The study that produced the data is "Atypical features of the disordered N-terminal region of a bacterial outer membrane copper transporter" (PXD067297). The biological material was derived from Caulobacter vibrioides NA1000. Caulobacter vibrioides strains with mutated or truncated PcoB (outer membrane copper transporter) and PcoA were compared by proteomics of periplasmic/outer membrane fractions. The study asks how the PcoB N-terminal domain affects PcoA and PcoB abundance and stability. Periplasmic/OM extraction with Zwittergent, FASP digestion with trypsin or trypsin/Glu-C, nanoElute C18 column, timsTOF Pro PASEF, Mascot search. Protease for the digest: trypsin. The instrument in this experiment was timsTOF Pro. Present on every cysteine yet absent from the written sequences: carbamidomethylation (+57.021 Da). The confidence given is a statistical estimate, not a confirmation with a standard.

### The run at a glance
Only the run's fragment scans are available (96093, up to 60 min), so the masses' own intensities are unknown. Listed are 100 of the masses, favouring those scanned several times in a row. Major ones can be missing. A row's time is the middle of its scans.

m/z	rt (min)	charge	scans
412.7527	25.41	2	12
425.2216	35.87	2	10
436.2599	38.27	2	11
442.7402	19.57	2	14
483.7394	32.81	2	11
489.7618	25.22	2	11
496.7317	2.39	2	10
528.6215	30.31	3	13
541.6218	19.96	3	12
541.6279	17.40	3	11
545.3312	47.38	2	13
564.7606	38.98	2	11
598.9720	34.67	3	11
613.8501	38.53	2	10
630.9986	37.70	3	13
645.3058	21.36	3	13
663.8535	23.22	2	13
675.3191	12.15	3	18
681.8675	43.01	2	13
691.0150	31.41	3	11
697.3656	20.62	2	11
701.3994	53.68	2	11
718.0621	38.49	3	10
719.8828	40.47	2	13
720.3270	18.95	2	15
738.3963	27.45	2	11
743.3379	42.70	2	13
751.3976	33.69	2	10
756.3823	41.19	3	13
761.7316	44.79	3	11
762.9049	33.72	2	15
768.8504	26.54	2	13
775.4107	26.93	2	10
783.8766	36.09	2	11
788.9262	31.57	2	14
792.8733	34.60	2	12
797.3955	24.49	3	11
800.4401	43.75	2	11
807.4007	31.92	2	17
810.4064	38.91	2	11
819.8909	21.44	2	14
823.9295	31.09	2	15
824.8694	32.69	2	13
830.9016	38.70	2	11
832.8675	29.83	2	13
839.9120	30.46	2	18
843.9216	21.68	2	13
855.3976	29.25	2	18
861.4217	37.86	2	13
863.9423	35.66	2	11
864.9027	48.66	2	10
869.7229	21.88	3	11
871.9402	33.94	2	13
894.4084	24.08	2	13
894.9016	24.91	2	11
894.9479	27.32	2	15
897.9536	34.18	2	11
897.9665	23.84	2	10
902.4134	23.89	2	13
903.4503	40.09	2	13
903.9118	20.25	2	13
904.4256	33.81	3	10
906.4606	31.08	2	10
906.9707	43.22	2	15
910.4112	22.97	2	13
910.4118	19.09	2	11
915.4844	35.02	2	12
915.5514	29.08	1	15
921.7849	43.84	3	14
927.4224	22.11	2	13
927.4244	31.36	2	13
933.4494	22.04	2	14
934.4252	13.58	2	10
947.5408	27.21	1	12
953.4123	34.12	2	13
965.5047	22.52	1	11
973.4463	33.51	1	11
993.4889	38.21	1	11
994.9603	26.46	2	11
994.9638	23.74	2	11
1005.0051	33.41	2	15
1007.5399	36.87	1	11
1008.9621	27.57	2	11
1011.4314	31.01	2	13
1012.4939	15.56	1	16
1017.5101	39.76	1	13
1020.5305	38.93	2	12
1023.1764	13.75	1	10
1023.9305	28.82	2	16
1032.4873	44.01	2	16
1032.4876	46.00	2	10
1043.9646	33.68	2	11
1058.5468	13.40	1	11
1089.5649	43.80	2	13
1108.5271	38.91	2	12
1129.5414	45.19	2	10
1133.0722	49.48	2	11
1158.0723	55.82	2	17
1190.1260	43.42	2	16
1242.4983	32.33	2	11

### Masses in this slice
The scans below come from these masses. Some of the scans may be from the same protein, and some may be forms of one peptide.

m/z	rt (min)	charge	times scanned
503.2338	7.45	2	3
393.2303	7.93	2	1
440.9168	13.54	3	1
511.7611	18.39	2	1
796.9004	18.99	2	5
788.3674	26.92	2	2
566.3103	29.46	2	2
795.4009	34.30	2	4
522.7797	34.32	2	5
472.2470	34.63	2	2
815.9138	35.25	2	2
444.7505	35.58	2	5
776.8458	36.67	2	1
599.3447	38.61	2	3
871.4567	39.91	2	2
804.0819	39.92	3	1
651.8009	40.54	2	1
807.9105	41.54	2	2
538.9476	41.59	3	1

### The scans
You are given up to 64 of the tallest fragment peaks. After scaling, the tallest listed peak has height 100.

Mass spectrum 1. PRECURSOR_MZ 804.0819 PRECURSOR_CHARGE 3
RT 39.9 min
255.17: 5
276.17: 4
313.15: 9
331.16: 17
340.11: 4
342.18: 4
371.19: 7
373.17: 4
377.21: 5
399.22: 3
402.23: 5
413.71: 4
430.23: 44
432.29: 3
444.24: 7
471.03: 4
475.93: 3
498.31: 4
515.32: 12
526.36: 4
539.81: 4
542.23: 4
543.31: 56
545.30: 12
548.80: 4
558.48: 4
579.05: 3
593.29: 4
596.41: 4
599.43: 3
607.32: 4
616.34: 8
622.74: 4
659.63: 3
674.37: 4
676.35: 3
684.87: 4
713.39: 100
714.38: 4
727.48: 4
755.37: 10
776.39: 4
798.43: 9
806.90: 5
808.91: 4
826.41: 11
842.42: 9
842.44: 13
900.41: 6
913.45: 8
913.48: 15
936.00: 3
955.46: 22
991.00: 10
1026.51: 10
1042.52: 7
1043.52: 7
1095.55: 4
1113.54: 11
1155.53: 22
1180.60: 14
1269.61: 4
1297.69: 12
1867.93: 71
Fragment matches: y2 (276.17), b3-H2O (313.15), b3 (331.16), int. TPAT (371.19), y3 (377.21), a4 (402.23), b4 (430.23), a5 (515.32), b5 (543.31), y5 (545.30), y6 (616.34), y7 (713.39), b8 (798.43), y16++ (806.90), y8 (842.44), y9 (913.48), y20++ (991.00), y10 (1042.52), y10 iso1 (1043.52), y11-H2O (1095.55), y11 (1113.54), b12-H2O (1180.60), b13 (1297.69), y19 (1867.93)
Match: TTQVIPGTPATMVAEAEPAPATTR
Probability: 0.99
Protein: Cell division protein DipM (dipM, A0A0H3C9Q9)

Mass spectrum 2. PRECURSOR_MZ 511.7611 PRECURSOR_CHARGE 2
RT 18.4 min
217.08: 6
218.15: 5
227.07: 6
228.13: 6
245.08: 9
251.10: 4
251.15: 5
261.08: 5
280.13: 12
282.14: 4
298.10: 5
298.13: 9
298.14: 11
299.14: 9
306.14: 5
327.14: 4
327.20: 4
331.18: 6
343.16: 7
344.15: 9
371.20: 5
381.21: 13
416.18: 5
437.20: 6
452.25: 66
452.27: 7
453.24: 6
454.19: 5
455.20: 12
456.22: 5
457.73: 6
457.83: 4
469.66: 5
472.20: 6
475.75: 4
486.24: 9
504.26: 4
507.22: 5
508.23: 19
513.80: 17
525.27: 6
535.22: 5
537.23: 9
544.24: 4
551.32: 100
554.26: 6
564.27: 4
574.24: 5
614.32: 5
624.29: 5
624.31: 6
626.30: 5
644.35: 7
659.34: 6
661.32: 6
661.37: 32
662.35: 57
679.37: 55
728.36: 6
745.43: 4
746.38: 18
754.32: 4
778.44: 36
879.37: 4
Fragment matches: a2 (217.08), y2 (218.15), b2-H2O (227.07), b2 (245.08), int. DVQ (343.16), b3 (344.15), y3 (381.21), y4 (452.25), b4-H2O (454.19), b4 (472.20), y5 (551.32), b6-H2O (624.31), y6-NH3 (662.35), y6 (679.37), y7 (778.44)
Match: EDVQVAYAK
Probability: 0.99
Protein: TonB-dependent maltose outer membrane transporter malA (malA, A0A0H3C8W8)

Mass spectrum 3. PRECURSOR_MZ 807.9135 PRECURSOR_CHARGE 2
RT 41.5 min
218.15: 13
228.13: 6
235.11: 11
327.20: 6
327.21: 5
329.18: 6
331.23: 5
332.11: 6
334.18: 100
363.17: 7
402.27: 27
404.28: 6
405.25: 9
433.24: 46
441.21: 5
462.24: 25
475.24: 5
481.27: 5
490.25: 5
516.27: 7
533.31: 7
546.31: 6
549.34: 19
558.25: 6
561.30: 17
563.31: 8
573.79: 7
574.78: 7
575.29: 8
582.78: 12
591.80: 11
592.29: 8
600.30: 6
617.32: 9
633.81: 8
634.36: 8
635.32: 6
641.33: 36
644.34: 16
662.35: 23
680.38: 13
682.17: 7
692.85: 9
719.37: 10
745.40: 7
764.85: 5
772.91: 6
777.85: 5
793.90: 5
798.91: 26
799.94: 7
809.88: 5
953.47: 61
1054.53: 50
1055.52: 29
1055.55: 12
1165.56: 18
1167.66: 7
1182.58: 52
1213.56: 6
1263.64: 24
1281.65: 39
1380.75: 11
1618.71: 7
Fragment matches: y2 (218.15), b2 (235.11), int. VQT (329.18), y3 (331.23), b3 (334.18), y4 (402.27), a4 (405.25), b4 (433.24), a5 (533.31), y5 (549.34), b5 (561.30), y11-H2O++ (582.78), y11++ (591.80), a6 (634.36), y12++ (641.33), b6-H2O (644.34), b6 (662.35), y6 (680.38), b7 (719.37), precursor-H2O++ (798.91), y9 (953.47), y10 (1054.53), y11-NH3 (1165.56), y11 (1182.58), b11 (1213.56), y12-H2O (1263.64), y12 (1281.65)
Match: AYVVQTGDTMFAIAK
Probability: 0.99
Protein: Cell division protein DipM (dipM, A0A0H3C9Q9)

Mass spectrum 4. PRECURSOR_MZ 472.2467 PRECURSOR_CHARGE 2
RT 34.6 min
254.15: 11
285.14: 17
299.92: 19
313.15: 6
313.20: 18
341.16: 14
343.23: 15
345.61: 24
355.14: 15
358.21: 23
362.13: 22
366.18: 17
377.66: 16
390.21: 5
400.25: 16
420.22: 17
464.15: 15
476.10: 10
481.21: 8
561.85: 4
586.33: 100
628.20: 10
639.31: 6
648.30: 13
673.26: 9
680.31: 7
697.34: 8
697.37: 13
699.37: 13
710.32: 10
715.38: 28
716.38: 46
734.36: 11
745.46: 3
Fragment matches: int. GPV (254.15), int. WGP (341.16), y3 (343.23), y4 (400.25), y5 (586.33), b6-H2O (680.31), y6-H2O (697.37), y6 (715.38)
Match: DLEWGPVK
Probability: 0.99
Protein: TonB-dependent maltose outer membrane transporter malA (malA, A0A0H3C8W8)

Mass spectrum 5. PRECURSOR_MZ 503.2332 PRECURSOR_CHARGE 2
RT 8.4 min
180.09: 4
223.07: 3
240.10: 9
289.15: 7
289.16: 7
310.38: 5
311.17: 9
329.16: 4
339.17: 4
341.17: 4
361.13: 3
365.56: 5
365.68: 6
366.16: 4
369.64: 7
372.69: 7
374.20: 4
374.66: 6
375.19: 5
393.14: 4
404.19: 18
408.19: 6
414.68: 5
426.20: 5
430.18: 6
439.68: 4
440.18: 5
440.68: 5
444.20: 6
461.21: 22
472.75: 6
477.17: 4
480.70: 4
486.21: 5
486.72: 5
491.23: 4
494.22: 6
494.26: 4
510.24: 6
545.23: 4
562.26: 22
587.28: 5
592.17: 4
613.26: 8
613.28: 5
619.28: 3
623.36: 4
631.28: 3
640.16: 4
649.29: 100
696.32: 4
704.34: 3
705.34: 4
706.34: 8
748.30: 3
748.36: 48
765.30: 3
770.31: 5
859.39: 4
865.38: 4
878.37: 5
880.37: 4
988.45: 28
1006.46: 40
Fragment matches: b2-H2O (240.10), y2 (289.16), b3-H2O (339.17), int. STGD (361.13), y7-H2O++ (365.68), y3 (404.19), b4-H2O (426.20), y4 (461.21), y5-NH3 (545.23), y5 (562.26), y6-H2O (631.28), y6 (649.29), y7 (748.36), y8-NH3 (859.39)
Match: EQVSTGDNR
Probability: 0.99
Protein: TonB-dependent maltose outer membrane transporter malA (malA, A0A0H3C8W8)

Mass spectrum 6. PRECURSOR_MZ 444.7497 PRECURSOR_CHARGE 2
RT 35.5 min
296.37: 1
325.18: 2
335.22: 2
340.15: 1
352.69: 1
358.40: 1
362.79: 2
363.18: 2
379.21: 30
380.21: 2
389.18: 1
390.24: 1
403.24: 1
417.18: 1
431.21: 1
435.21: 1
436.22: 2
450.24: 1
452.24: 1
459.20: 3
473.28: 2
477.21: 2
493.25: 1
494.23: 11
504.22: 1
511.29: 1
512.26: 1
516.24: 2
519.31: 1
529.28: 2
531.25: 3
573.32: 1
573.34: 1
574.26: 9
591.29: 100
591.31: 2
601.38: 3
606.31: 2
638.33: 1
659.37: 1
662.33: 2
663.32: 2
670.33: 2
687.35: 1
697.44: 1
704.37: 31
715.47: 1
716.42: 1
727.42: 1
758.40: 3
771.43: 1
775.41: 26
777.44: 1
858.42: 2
Fragment matches: y6++ (352.69), y3 (379.21), int. PDGF (417.18), y4-NH3 (477.21), y4 (494.23), y5-NH3 (574.26), y5 (591.29), y6-NH3 (687.35), y6 (704.37), y7 (775.41)
Match: IALPDGFR
Probability: 0.99
Protein: Cell division protein DipM (dipM, A0A0H3C9Q9)

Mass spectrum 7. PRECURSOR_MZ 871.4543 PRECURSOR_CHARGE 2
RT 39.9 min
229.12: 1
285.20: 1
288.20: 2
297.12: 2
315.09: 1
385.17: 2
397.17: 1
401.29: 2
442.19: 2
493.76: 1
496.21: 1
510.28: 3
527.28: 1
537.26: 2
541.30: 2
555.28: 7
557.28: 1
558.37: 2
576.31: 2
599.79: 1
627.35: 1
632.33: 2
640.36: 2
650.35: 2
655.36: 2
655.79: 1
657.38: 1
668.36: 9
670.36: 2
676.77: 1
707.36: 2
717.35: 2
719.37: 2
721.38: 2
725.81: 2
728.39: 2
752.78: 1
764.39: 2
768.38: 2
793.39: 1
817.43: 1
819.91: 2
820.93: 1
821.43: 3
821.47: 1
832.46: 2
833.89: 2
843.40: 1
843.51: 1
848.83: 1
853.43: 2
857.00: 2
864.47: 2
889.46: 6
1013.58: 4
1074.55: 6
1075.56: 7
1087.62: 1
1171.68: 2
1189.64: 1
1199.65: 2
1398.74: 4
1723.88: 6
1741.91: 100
Fragment matches: y2 (288.20), b4 (385.17), b5 (442.19), a6 (527.28), b6-H2O (537.26), b6 (555.28), y6 (632.33), a7 (640.36), b7-H2O (650.35), b7 (668.36), y14-H2O++ (670.36), b8-H2O (707.36), y7 (719.37), y17++ (820.93), y8 (832.46), b9 (853.43), y9 (889.46), y11 (1074.55), precursor (1741.91)
Match: TPDAGLIGQGLSGTADLR
Probability: 0.99
Protein: TonB-dependent maltose outer membrane transporter malA (malA, A0A0H3C8W8)

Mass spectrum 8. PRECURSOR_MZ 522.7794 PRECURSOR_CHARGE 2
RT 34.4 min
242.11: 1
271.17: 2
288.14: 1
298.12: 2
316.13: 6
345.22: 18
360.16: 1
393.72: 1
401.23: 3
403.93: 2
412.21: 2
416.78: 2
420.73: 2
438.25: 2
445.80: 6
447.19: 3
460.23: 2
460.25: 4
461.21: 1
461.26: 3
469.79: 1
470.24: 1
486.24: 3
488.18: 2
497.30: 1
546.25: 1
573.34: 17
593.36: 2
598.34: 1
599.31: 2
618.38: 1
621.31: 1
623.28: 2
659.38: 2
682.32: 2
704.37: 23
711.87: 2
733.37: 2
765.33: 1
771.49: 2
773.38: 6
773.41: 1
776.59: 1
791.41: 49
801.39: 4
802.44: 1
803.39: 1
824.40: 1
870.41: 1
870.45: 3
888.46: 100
Fragment matches: y2-NH3 (271.17), int. PSM-H2O (298.12), int. PSM (316.13), y3 (345.22), int. MID (360.16), y4 (460.25), y5 (573.34), b7-H2O (682.32), y6 (704.37), y7 (791.41), b9 (870.45), y8 (888.46)
Match: GVPSMIDGIR
Probability: 0.99
Protein: Uncharacterized protein (CCNA_01801, A0A0H3CAC3)

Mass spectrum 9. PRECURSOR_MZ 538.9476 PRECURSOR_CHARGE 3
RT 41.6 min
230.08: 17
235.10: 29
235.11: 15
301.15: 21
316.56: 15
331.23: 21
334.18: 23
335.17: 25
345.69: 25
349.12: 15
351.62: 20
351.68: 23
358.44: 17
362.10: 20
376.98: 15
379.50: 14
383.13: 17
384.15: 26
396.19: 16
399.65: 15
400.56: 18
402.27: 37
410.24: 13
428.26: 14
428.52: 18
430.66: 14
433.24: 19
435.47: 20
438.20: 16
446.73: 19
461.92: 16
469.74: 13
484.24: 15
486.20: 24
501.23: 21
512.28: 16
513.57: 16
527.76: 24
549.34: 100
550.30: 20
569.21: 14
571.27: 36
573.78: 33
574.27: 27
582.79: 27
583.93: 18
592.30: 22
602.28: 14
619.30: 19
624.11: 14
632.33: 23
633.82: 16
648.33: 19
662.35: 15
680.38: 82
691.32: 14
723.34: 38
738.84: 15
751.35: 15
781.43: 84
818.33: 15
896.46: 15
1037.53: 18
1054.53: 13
The same neutral mass as scan 3, at another charge and at about the same time. Recurring here: scan 3's b3, b4, b6, y3, y4, y5, y6 and y10.
Fragment matches: b2 (235.11), y3 (331.23), b3 (334.18), y4 (402.27), b4 (433.24), y10++ (527.76), y5 (549.34), y11-H2O++ (582.79), y12-H2O++ (632.33), b6 (662.35), y6 (680.38), y7 (781.43), y8 (896.46), y10 (1054.53)
Match: AYVVQTGDTMFAIAK
Probability: 0.99
Protein: Cell division protein DipM (dipM, A0A0H3C9Q9)

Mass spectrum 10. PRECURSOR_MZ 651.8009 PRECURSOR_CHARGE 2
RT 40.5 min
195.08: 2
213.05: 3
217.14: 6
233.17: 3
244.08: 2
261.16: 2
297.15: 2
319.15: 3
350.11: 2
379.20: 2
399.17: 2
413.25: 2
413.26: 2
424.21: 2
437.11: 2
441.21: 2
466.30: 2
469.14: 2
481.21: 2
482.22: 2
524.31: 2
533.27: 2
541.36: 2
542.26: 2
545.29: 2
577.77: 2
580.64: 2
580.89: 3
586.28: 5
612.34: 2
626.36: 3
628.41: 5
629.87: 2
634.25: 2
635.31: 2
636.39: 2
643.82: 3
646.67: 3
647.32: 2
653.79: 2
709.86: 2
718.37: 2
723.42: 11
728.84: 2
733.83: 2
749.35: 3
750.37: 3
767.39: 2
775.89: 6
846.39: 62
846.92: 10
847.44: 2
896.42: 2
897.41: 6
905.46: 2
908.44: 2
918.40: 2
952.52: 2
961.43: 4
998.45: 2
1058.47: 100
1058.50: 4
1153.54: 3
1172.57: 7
Fragment matches: a2 (217.14), y7++ (481.21), y9-NH3++ (577.77), y9++ (586.28), y5 (749.35), y6 (846.39), y7 (961.43), y8 (1058.47), y9-H2O (1153.54)
Match: MLPDPDICWR
Probability: 0.99
Protein: Uncharacterized protein (CCNA_01801, A0A0H3CAC3)

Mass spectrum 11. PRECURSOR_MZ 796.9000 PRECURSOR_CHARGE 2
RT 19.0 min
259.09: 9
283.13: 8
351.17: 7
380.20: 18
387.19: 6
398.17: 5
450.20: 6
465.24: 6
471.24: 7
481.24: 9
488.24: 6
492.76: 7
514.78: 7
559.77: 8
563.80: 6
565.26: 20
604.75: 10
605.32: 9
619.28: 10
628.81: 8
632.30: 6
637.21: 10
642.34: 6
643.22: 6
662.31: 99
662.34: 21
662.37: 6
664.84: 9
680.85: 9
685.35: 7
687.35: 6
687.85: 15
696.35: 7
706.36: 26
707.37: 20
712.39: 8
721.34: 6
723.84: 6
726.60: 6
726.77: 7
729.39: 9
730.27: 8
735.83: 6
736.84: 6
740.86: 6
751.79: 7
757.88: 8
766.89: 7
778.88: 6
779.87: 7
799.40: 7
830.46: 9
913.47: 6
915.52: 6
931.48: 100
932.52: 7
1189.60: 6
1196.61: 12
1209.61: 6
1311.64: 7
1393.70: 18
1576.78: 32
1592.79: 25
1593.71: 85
Fragment matches: y2 (283.13), b7++ (380.20), b4-H2O (387.19), y4-H2O (450.20), int. PPANT (481.24), b5-H2O (488.24), b10++ (514.78), y5 (565.26), y6 (662.31), b6 (662.34), y13-NH3++ (687.35), b14++ (706.36), b9-H2O (913.47), b9 (931.48), b12 (1196.61), b14-H2O (1393.70), precursor (1592.79)
Match: TTTTTRPATPPANTY
Probability: 0.99
Protein: Cell division protein DipM (dipM, A0A0H3C9Q9)

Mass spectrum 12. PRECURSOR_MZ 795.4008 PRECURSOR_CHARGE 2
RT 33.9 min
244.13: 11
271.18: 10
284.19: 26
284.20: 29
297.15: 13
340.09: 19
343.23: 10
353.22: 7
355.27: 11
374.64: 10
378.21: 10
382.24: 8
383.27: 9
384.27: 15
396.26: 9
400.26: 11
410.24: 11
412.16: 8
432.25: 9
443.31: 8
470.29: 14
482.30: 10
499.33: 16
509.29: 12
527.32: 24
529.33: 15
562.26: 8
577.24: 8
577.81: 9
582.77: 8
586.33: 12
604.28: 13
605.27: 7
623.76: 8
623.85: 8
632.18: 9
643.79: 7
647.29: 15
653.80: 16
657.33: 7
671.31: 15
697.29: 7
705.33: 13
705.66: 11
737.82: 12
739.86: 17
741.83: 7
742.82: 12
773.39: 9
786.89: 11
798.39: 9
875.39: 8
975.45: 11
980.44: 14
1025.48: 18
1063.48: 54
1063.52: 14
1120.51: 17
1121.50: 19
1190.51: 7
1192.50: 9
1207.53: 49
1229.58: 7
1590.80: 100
Fragment matches: int. VSG (244.13), b3 (284.20), a4 (355.27), b4 (383.27), b5 (470.29), b6 (527.32), y12++ (604.28), y13++ (653.80), precursor-NH3++ (786.89), b11 (1025.48), y10 (1063.48), y11 (1120.51), b13-H2O (1121.50), y12-NH3 (1190.51), y12 (1207.53)
Match: IGLVSGPDNGDGGYIR
Probability: 0.90
Protein: TonB-dependent maltose outer membrane transporter malA (malA, A0A0H3C8W8)

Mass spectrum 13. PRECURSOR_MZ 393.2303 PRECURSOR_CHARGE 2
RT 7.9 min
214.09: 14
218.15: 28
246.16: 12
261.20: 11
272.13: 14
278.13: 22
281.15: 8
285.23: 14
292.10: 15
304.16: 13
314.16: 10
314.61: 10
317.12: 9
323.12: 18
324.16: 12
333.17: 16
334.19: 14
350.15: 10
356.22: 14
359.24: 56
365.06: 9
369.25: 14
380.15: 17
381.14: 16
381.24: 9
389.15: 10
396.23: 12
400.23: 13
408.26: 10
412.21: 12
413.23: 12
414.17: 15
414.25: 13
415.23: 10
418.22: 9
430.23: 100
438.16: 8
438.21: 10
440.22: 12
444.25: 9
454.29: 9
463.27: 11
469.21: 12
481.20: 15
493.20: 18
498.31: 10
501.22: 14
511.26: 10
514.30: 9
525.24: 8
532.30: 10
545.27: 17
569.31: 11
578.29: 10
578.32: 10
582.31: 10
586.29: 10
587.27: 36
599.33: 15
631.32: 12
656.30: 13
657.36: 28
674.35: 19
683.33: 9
Fragment matches: y2 (218.15), y3 (333.17), b3 (356.22), y4-H2O (412.21), y4 (430.23), y6 (657.36)
Match: KLNPDAK
Probability: 0.90
Protein: TonB-dependent maltose outer membrane transporter malA (malA, A0A0H3C8W8)

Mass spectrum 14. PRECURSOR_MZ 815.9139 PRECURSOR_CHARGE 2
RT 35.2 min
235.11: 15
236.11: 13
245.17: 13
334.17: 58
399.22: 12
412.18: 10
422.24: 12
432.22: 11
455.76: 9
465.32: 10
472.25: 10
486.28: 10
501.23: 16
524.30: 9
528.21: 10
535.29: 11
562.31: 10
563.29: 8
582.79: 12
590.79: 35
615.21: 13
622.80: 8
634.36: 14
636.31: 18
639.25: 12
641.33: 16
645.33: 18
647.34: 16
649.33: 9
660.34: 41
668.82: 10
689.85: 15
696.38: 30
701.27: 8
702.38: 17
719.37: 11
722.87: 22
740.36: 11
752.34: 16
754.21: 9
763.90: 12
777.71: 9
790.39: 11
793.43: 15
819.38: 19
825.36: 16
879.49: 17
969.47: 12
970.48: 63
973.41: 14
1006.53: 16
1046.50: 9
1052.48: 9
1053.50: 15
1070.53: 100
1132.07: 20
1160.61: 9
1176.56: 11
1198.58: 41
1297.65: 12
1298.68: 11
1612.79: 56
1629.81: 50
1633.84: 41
Compared with scan 9, the neutral mass is about 15.99 Da heavier. Shared peaks include that scan's b2 and b3. Shifted by that mass: scan 9's y6 to 696.38, y10 to 1070.53.
Fragment matches: b2 (235.11), b3 (334.17), y11-H2O++ (590.79), b6-NH3 (645.33), y12++ (649.33), y13-H2O++ (689.85), y6 (696.38), b7 (719.37), y9 (969.47), y10-CH4SO (1006.53), y10-NH3 (1053.50), y10 (1070.53), y11 (1198.58), y12 (1297.65)
Match: AYVVQTGDTM[Oxidation]FAIAK
Probability: 0.99
Protein: Cell division protein DipM (dipM, A0A0H3C9Q9)

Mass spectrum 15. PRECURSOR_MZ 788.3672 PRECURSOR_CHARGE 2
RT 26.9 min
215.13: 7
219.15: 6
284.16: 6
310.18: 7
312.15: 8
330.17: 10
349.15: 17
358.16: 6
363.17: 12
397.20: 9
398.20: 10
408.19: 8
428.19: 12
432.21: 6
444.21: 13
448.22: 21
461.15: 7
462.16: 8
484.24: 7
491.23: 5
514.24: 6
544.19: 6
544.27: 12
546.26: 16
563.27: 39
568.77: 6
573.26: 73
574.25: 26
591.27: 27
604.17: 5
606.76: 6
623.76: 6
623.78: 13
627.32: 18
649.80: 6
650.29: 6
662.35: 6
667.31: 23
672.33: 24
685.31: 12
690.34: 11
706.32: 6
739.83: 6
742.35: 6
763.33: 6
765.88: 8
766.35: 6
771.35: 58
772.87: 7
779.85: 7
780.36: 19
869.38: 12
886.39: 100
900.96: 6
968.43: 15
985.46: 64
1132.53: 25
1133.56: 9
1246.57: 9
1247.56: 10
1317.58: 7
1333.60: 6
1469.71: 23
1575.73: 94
Fragment matches: y2 (310.18), b3-H2O (312.15), b3 (330.17), int. SNF (349.15), y3 (397.20), b4 (444.21), int. SNFV (448.22), y4 (484.24), b5-H2O (573.26), b5-NH3 (574.25), b5 (591.27), y11++ (623.78), a6 (662.35), y12++ (667.31), b6-H2O (672.33), y6 (685.31), b6 (690.34), precursor-NH3++ (779.85), y8 (886.39), y9-NH3 (968.43), y9 (985.46), y10 (1132.53), y11 (1246.57), y12 (1333.60), precursor (1575.73)
Match: ELSNFVNSNSSSYK
Probability: 0.99
Protein: TonB-dependent maltose outer membrane transporter malA (malA, A0A0H3C8W8)

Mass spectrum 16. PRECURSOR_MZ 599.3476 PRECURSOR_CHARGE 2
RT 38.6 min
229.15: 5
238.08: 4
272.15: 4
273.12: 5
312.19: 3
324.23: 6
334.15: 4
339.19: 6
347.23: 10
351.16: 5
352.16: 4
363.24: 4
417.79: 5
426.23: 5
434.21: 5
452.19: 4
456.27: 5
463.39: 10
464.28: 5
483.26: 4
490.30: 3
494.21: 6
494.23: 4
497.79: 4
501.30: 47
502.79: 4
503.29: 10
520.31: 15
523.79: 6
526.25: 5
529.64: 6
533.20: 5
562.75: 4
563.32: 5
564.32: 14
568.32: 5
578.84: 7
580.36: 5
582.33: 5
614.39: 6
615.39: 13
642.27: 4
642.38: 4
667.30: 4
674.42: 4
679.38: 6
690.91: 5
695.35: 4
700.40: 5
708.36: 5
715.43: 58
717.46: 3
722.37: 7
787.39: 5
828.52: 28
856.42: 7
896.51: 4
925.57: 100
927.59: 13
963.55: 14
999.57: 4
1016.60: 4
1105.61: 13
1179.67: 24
Fragment matches: b3 (273.12), y3 (347.23), b4-H2O (352.16), b5 (483.26), y5 (501.30), y10++ (520.31), y6 (614.39), b7-H2O (679.38), y7 (715.43), y8 (828.52), y9 (925.57)
Match: GTNPITIPGLSK
Probability: 0.99
Protein: TonB-dependent maltose outer membrane transporter malA (malA, A0A0H3C8W8)

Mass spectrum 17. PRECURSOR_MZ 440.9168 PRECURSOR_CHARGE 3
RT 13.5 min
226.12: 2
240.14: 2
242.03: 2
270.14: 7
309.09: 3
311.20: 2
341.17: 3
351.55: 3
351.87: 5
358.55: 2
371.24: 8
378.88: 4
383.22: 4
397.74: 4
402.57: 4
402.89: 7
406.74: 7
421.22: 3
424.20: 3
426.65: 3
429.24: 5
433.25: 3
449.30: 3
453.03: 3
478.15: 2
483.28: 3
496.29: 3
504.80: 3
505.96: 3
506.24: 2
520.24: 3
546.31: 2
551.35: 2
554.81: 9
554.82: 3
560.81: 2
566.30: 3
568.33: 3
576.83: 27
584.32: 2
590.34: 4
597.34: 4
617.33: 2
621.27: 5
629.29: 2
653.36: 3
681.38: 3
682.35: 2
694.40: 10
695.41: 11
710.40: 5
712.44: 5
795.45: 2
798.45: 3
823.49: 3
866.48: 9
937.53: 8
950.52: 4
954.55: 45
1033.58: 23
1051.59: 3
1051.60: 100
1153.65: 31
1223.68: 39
Fragment matches: int. PAA (240.14), b3 (270.14), y3 (371.24), y7-H2O++ (397.74), y7++ (406.74), y8-H2O++ (433.25), y11-NH3++ (568.33), y11++ (576.83), y5-NH3 (597.34), y6-NH3 (694.40), y7-NH3 (795.45), y8-NH3 (866.48), y9-NH3 (937.53), b10 (950.52), y9 (954.55), y10-H2O (1033.58), y10 (1051.60), y12 (1223.68)
Match: PATPAATPSRPVR
Probability: 0.99
Protein: Cell division protein DipM (dipM, A0A0H3C9Q9)

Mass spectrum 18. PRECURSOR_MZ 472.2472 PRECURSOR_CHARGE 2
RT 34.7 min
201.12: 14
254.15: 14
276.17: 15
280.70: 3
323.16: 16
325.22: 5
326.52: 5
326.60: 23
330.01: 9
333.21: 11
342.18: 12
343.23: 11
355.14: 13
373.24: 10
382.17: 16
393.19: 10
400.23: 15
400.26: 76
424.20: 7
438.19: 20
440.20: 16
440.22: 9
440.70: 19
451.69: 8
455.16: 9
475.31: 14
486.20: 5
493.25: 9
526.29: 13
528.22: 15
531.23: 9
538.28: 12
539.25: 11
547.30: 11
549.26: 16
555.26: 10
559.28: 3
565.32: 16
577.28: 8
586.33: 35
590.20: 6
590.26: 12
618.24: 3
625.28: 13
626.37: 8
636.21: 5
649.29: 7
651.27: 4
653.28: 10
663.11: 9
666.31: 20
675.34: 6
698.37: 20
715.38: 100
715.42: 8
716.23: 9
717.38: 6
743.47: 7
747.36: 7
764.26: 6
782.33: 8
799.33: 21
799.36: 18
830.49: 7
The same precursor as scan 4 and at about the same time. Recurring here: that scan's y3, y4, y5 and y6.
Fragment matches: a2 (201.12), int. GPV (254.15), y3 (343.23), y4 (400.26), y5 (586.33), y6 (715.38)
Match: DLEWGPVK
Probability: 0.98
Protein: TonB-dependent maltose outer membrane transporter malA (malA, A0A0H3C8W8)

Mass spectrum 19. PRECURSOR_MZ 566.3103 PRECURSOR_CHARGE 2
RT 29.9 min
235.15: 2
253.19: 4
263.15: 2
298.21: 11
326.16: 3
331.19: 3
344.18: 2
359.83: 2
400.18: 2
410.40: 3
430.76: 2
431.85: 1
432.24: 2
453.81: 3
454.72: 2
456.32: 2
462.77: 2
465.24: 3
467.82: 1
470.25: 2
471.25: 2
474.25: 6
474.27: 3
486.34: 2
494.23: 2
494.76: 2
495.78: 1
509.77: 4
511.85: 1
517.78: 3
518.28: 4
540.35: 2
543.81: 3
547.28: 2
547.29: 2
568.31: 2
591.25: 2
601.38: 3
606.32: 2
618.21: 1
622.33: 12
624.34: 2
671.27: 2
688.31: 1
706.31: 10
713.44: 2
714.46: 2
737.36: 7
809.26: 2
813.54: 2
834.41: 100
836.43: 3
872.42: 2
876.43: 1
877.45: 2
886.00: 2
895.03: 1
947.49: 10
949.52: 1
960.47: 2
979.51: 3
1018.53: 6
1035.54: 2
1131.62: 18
Relative to scan 6, the neutral mass is about 243.12 Da heavier. Moved by the same mass, divided by the ion's charge: scan 6's y3 to 622.33 (y5 here), y4 to 737.36 (y6 here), y5 to 834.41 (y7 here), y6 to 947.49 (y8 here), y6++ to 474.25 (y8++ here).
Fragment matches: b3 (298.21), y8-H2O++ (465.24), y8++ (474.25), y9++ (509.77), y4-H2O (547.29), y5 (622.33), y6 (737.36), y7 (834.41), y8 (947.49), y9 (1018.53)
Match: IALPDGFRDK
Probability: 0.99
Protein: Cell division protein DipM (dipM, A0A0H3C9Q9)

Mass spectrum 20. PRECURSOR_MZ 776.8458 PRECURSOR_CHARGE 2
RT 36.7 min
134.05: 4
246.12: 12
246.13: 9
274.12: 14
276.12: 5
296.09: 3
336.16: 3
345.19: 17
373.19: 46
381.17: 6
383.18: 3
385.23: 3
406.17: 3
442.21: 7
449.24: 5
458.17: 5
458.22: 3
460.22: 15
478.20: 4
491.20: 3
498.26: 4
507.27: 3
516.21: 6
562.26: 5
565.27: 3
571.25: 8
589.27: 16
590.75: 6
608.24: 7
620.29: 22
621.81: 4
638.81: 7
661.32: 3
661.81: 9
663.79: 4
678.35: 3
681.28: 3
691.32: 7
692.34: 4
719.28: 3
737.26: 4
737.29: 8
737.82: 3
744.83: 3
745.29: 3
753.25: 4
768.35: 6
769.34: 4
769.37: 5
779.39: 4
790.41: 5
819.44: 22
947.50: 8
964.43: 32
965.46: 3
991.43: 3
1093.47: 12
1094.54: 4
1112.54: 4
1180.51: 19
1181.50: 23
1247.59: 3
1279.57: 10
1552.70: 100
Fragment matches: a2 (246.13), b2 (274.12), a3 (345.19), b3 (373.19), y7-NH3++ (381.17), b4-H2O (442.21), b4 (460.22), b5-H2O (571.25), b5 (589.27), y10++ (590.75), y5 (620.29), y6 (691.32), precursor-NH3++ (768.35), y8 (964.43), y9 (1093.47), y10 (1180.51), y10 iso1 (1181.50), y11 (1279.57), precursor (1552.70)
Match: CLVSEWSAGDCLR
Probability: 0.99
Protein: Uncharacterized protein (CCNA_01801, A0A0H3CAC3)

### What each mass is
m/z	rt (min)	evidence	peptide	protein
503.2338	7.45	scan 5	EQVSTGDNR	malA
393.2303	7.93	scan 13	KLNPDAK	malA
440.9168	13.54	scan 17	PATPAATPSRPVR	dipM
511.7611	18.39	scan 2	EDVQVAYAK	malA
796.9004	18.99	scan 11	TTTTTRPATPPANTY	dipM
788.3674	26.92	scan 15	ELSNFVNSNSSSYK	malA
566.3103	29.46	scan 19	IALPDGFRDK	dipM
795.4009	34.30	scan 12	IGLVSGPDNGDGGYIR	malA
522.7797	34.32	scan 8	GVPSMIDGIR	Uncharacterized protein (A0A0H3CAC3)
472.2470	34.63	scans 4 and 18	DLEWGPVK	malA
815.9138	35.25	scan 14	AYVVQTGDTM[Oxidation]FAIAK	dipM
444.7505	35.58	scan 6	IALPDGFR	dipM
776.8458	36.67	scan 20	CLVSEWSAGDCLR	Uncharacterized protein (A0A0H3CAC3)
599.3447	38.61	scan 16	GTNPITIPGLSK	malA
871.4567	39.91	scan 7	TPDAGLIGQGLSGTADLR	malA
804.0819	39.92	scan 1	TTQVIPGTPATMVAEAEPAPATTR	dipM
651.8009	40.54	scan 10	MLPDPDICWR	Uncharacterized protein (A0A0H3CAC3)
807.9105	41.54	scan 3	AYVVQTGDTMFAIAK	dipM
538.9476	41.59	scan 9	AYVVQTGDTMFAIAK	dipM

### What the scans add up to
- Scans 1, 3, 6, 9, 11, 14, 17 and 19: 6 peptides of Cell division protein DipM (dipM, A0A0H3C9Q9). These scans cover residues 172-186, 227-263, 387-396 and 401-415 of its 609 residues.
- Scans 2, 4, 5, 7, 12, 13, 15, 16 and 18: 8 peptides of TonB-dependent maltose outer membrane transporter malA (malA, A0A0H3C8W8). These scans cover residues 126-134, 154-171, 196-202, 465-472, 562-570, 716-729, 750-765 and 803-814 of its 921 residues.
- Scans 8, 10 and 20: 3 peptides of Uncharacterized protein (CCNA_01801, A0A0H3CAC3). These scans cover residues 1-20 and 39-51 of its 150 residues.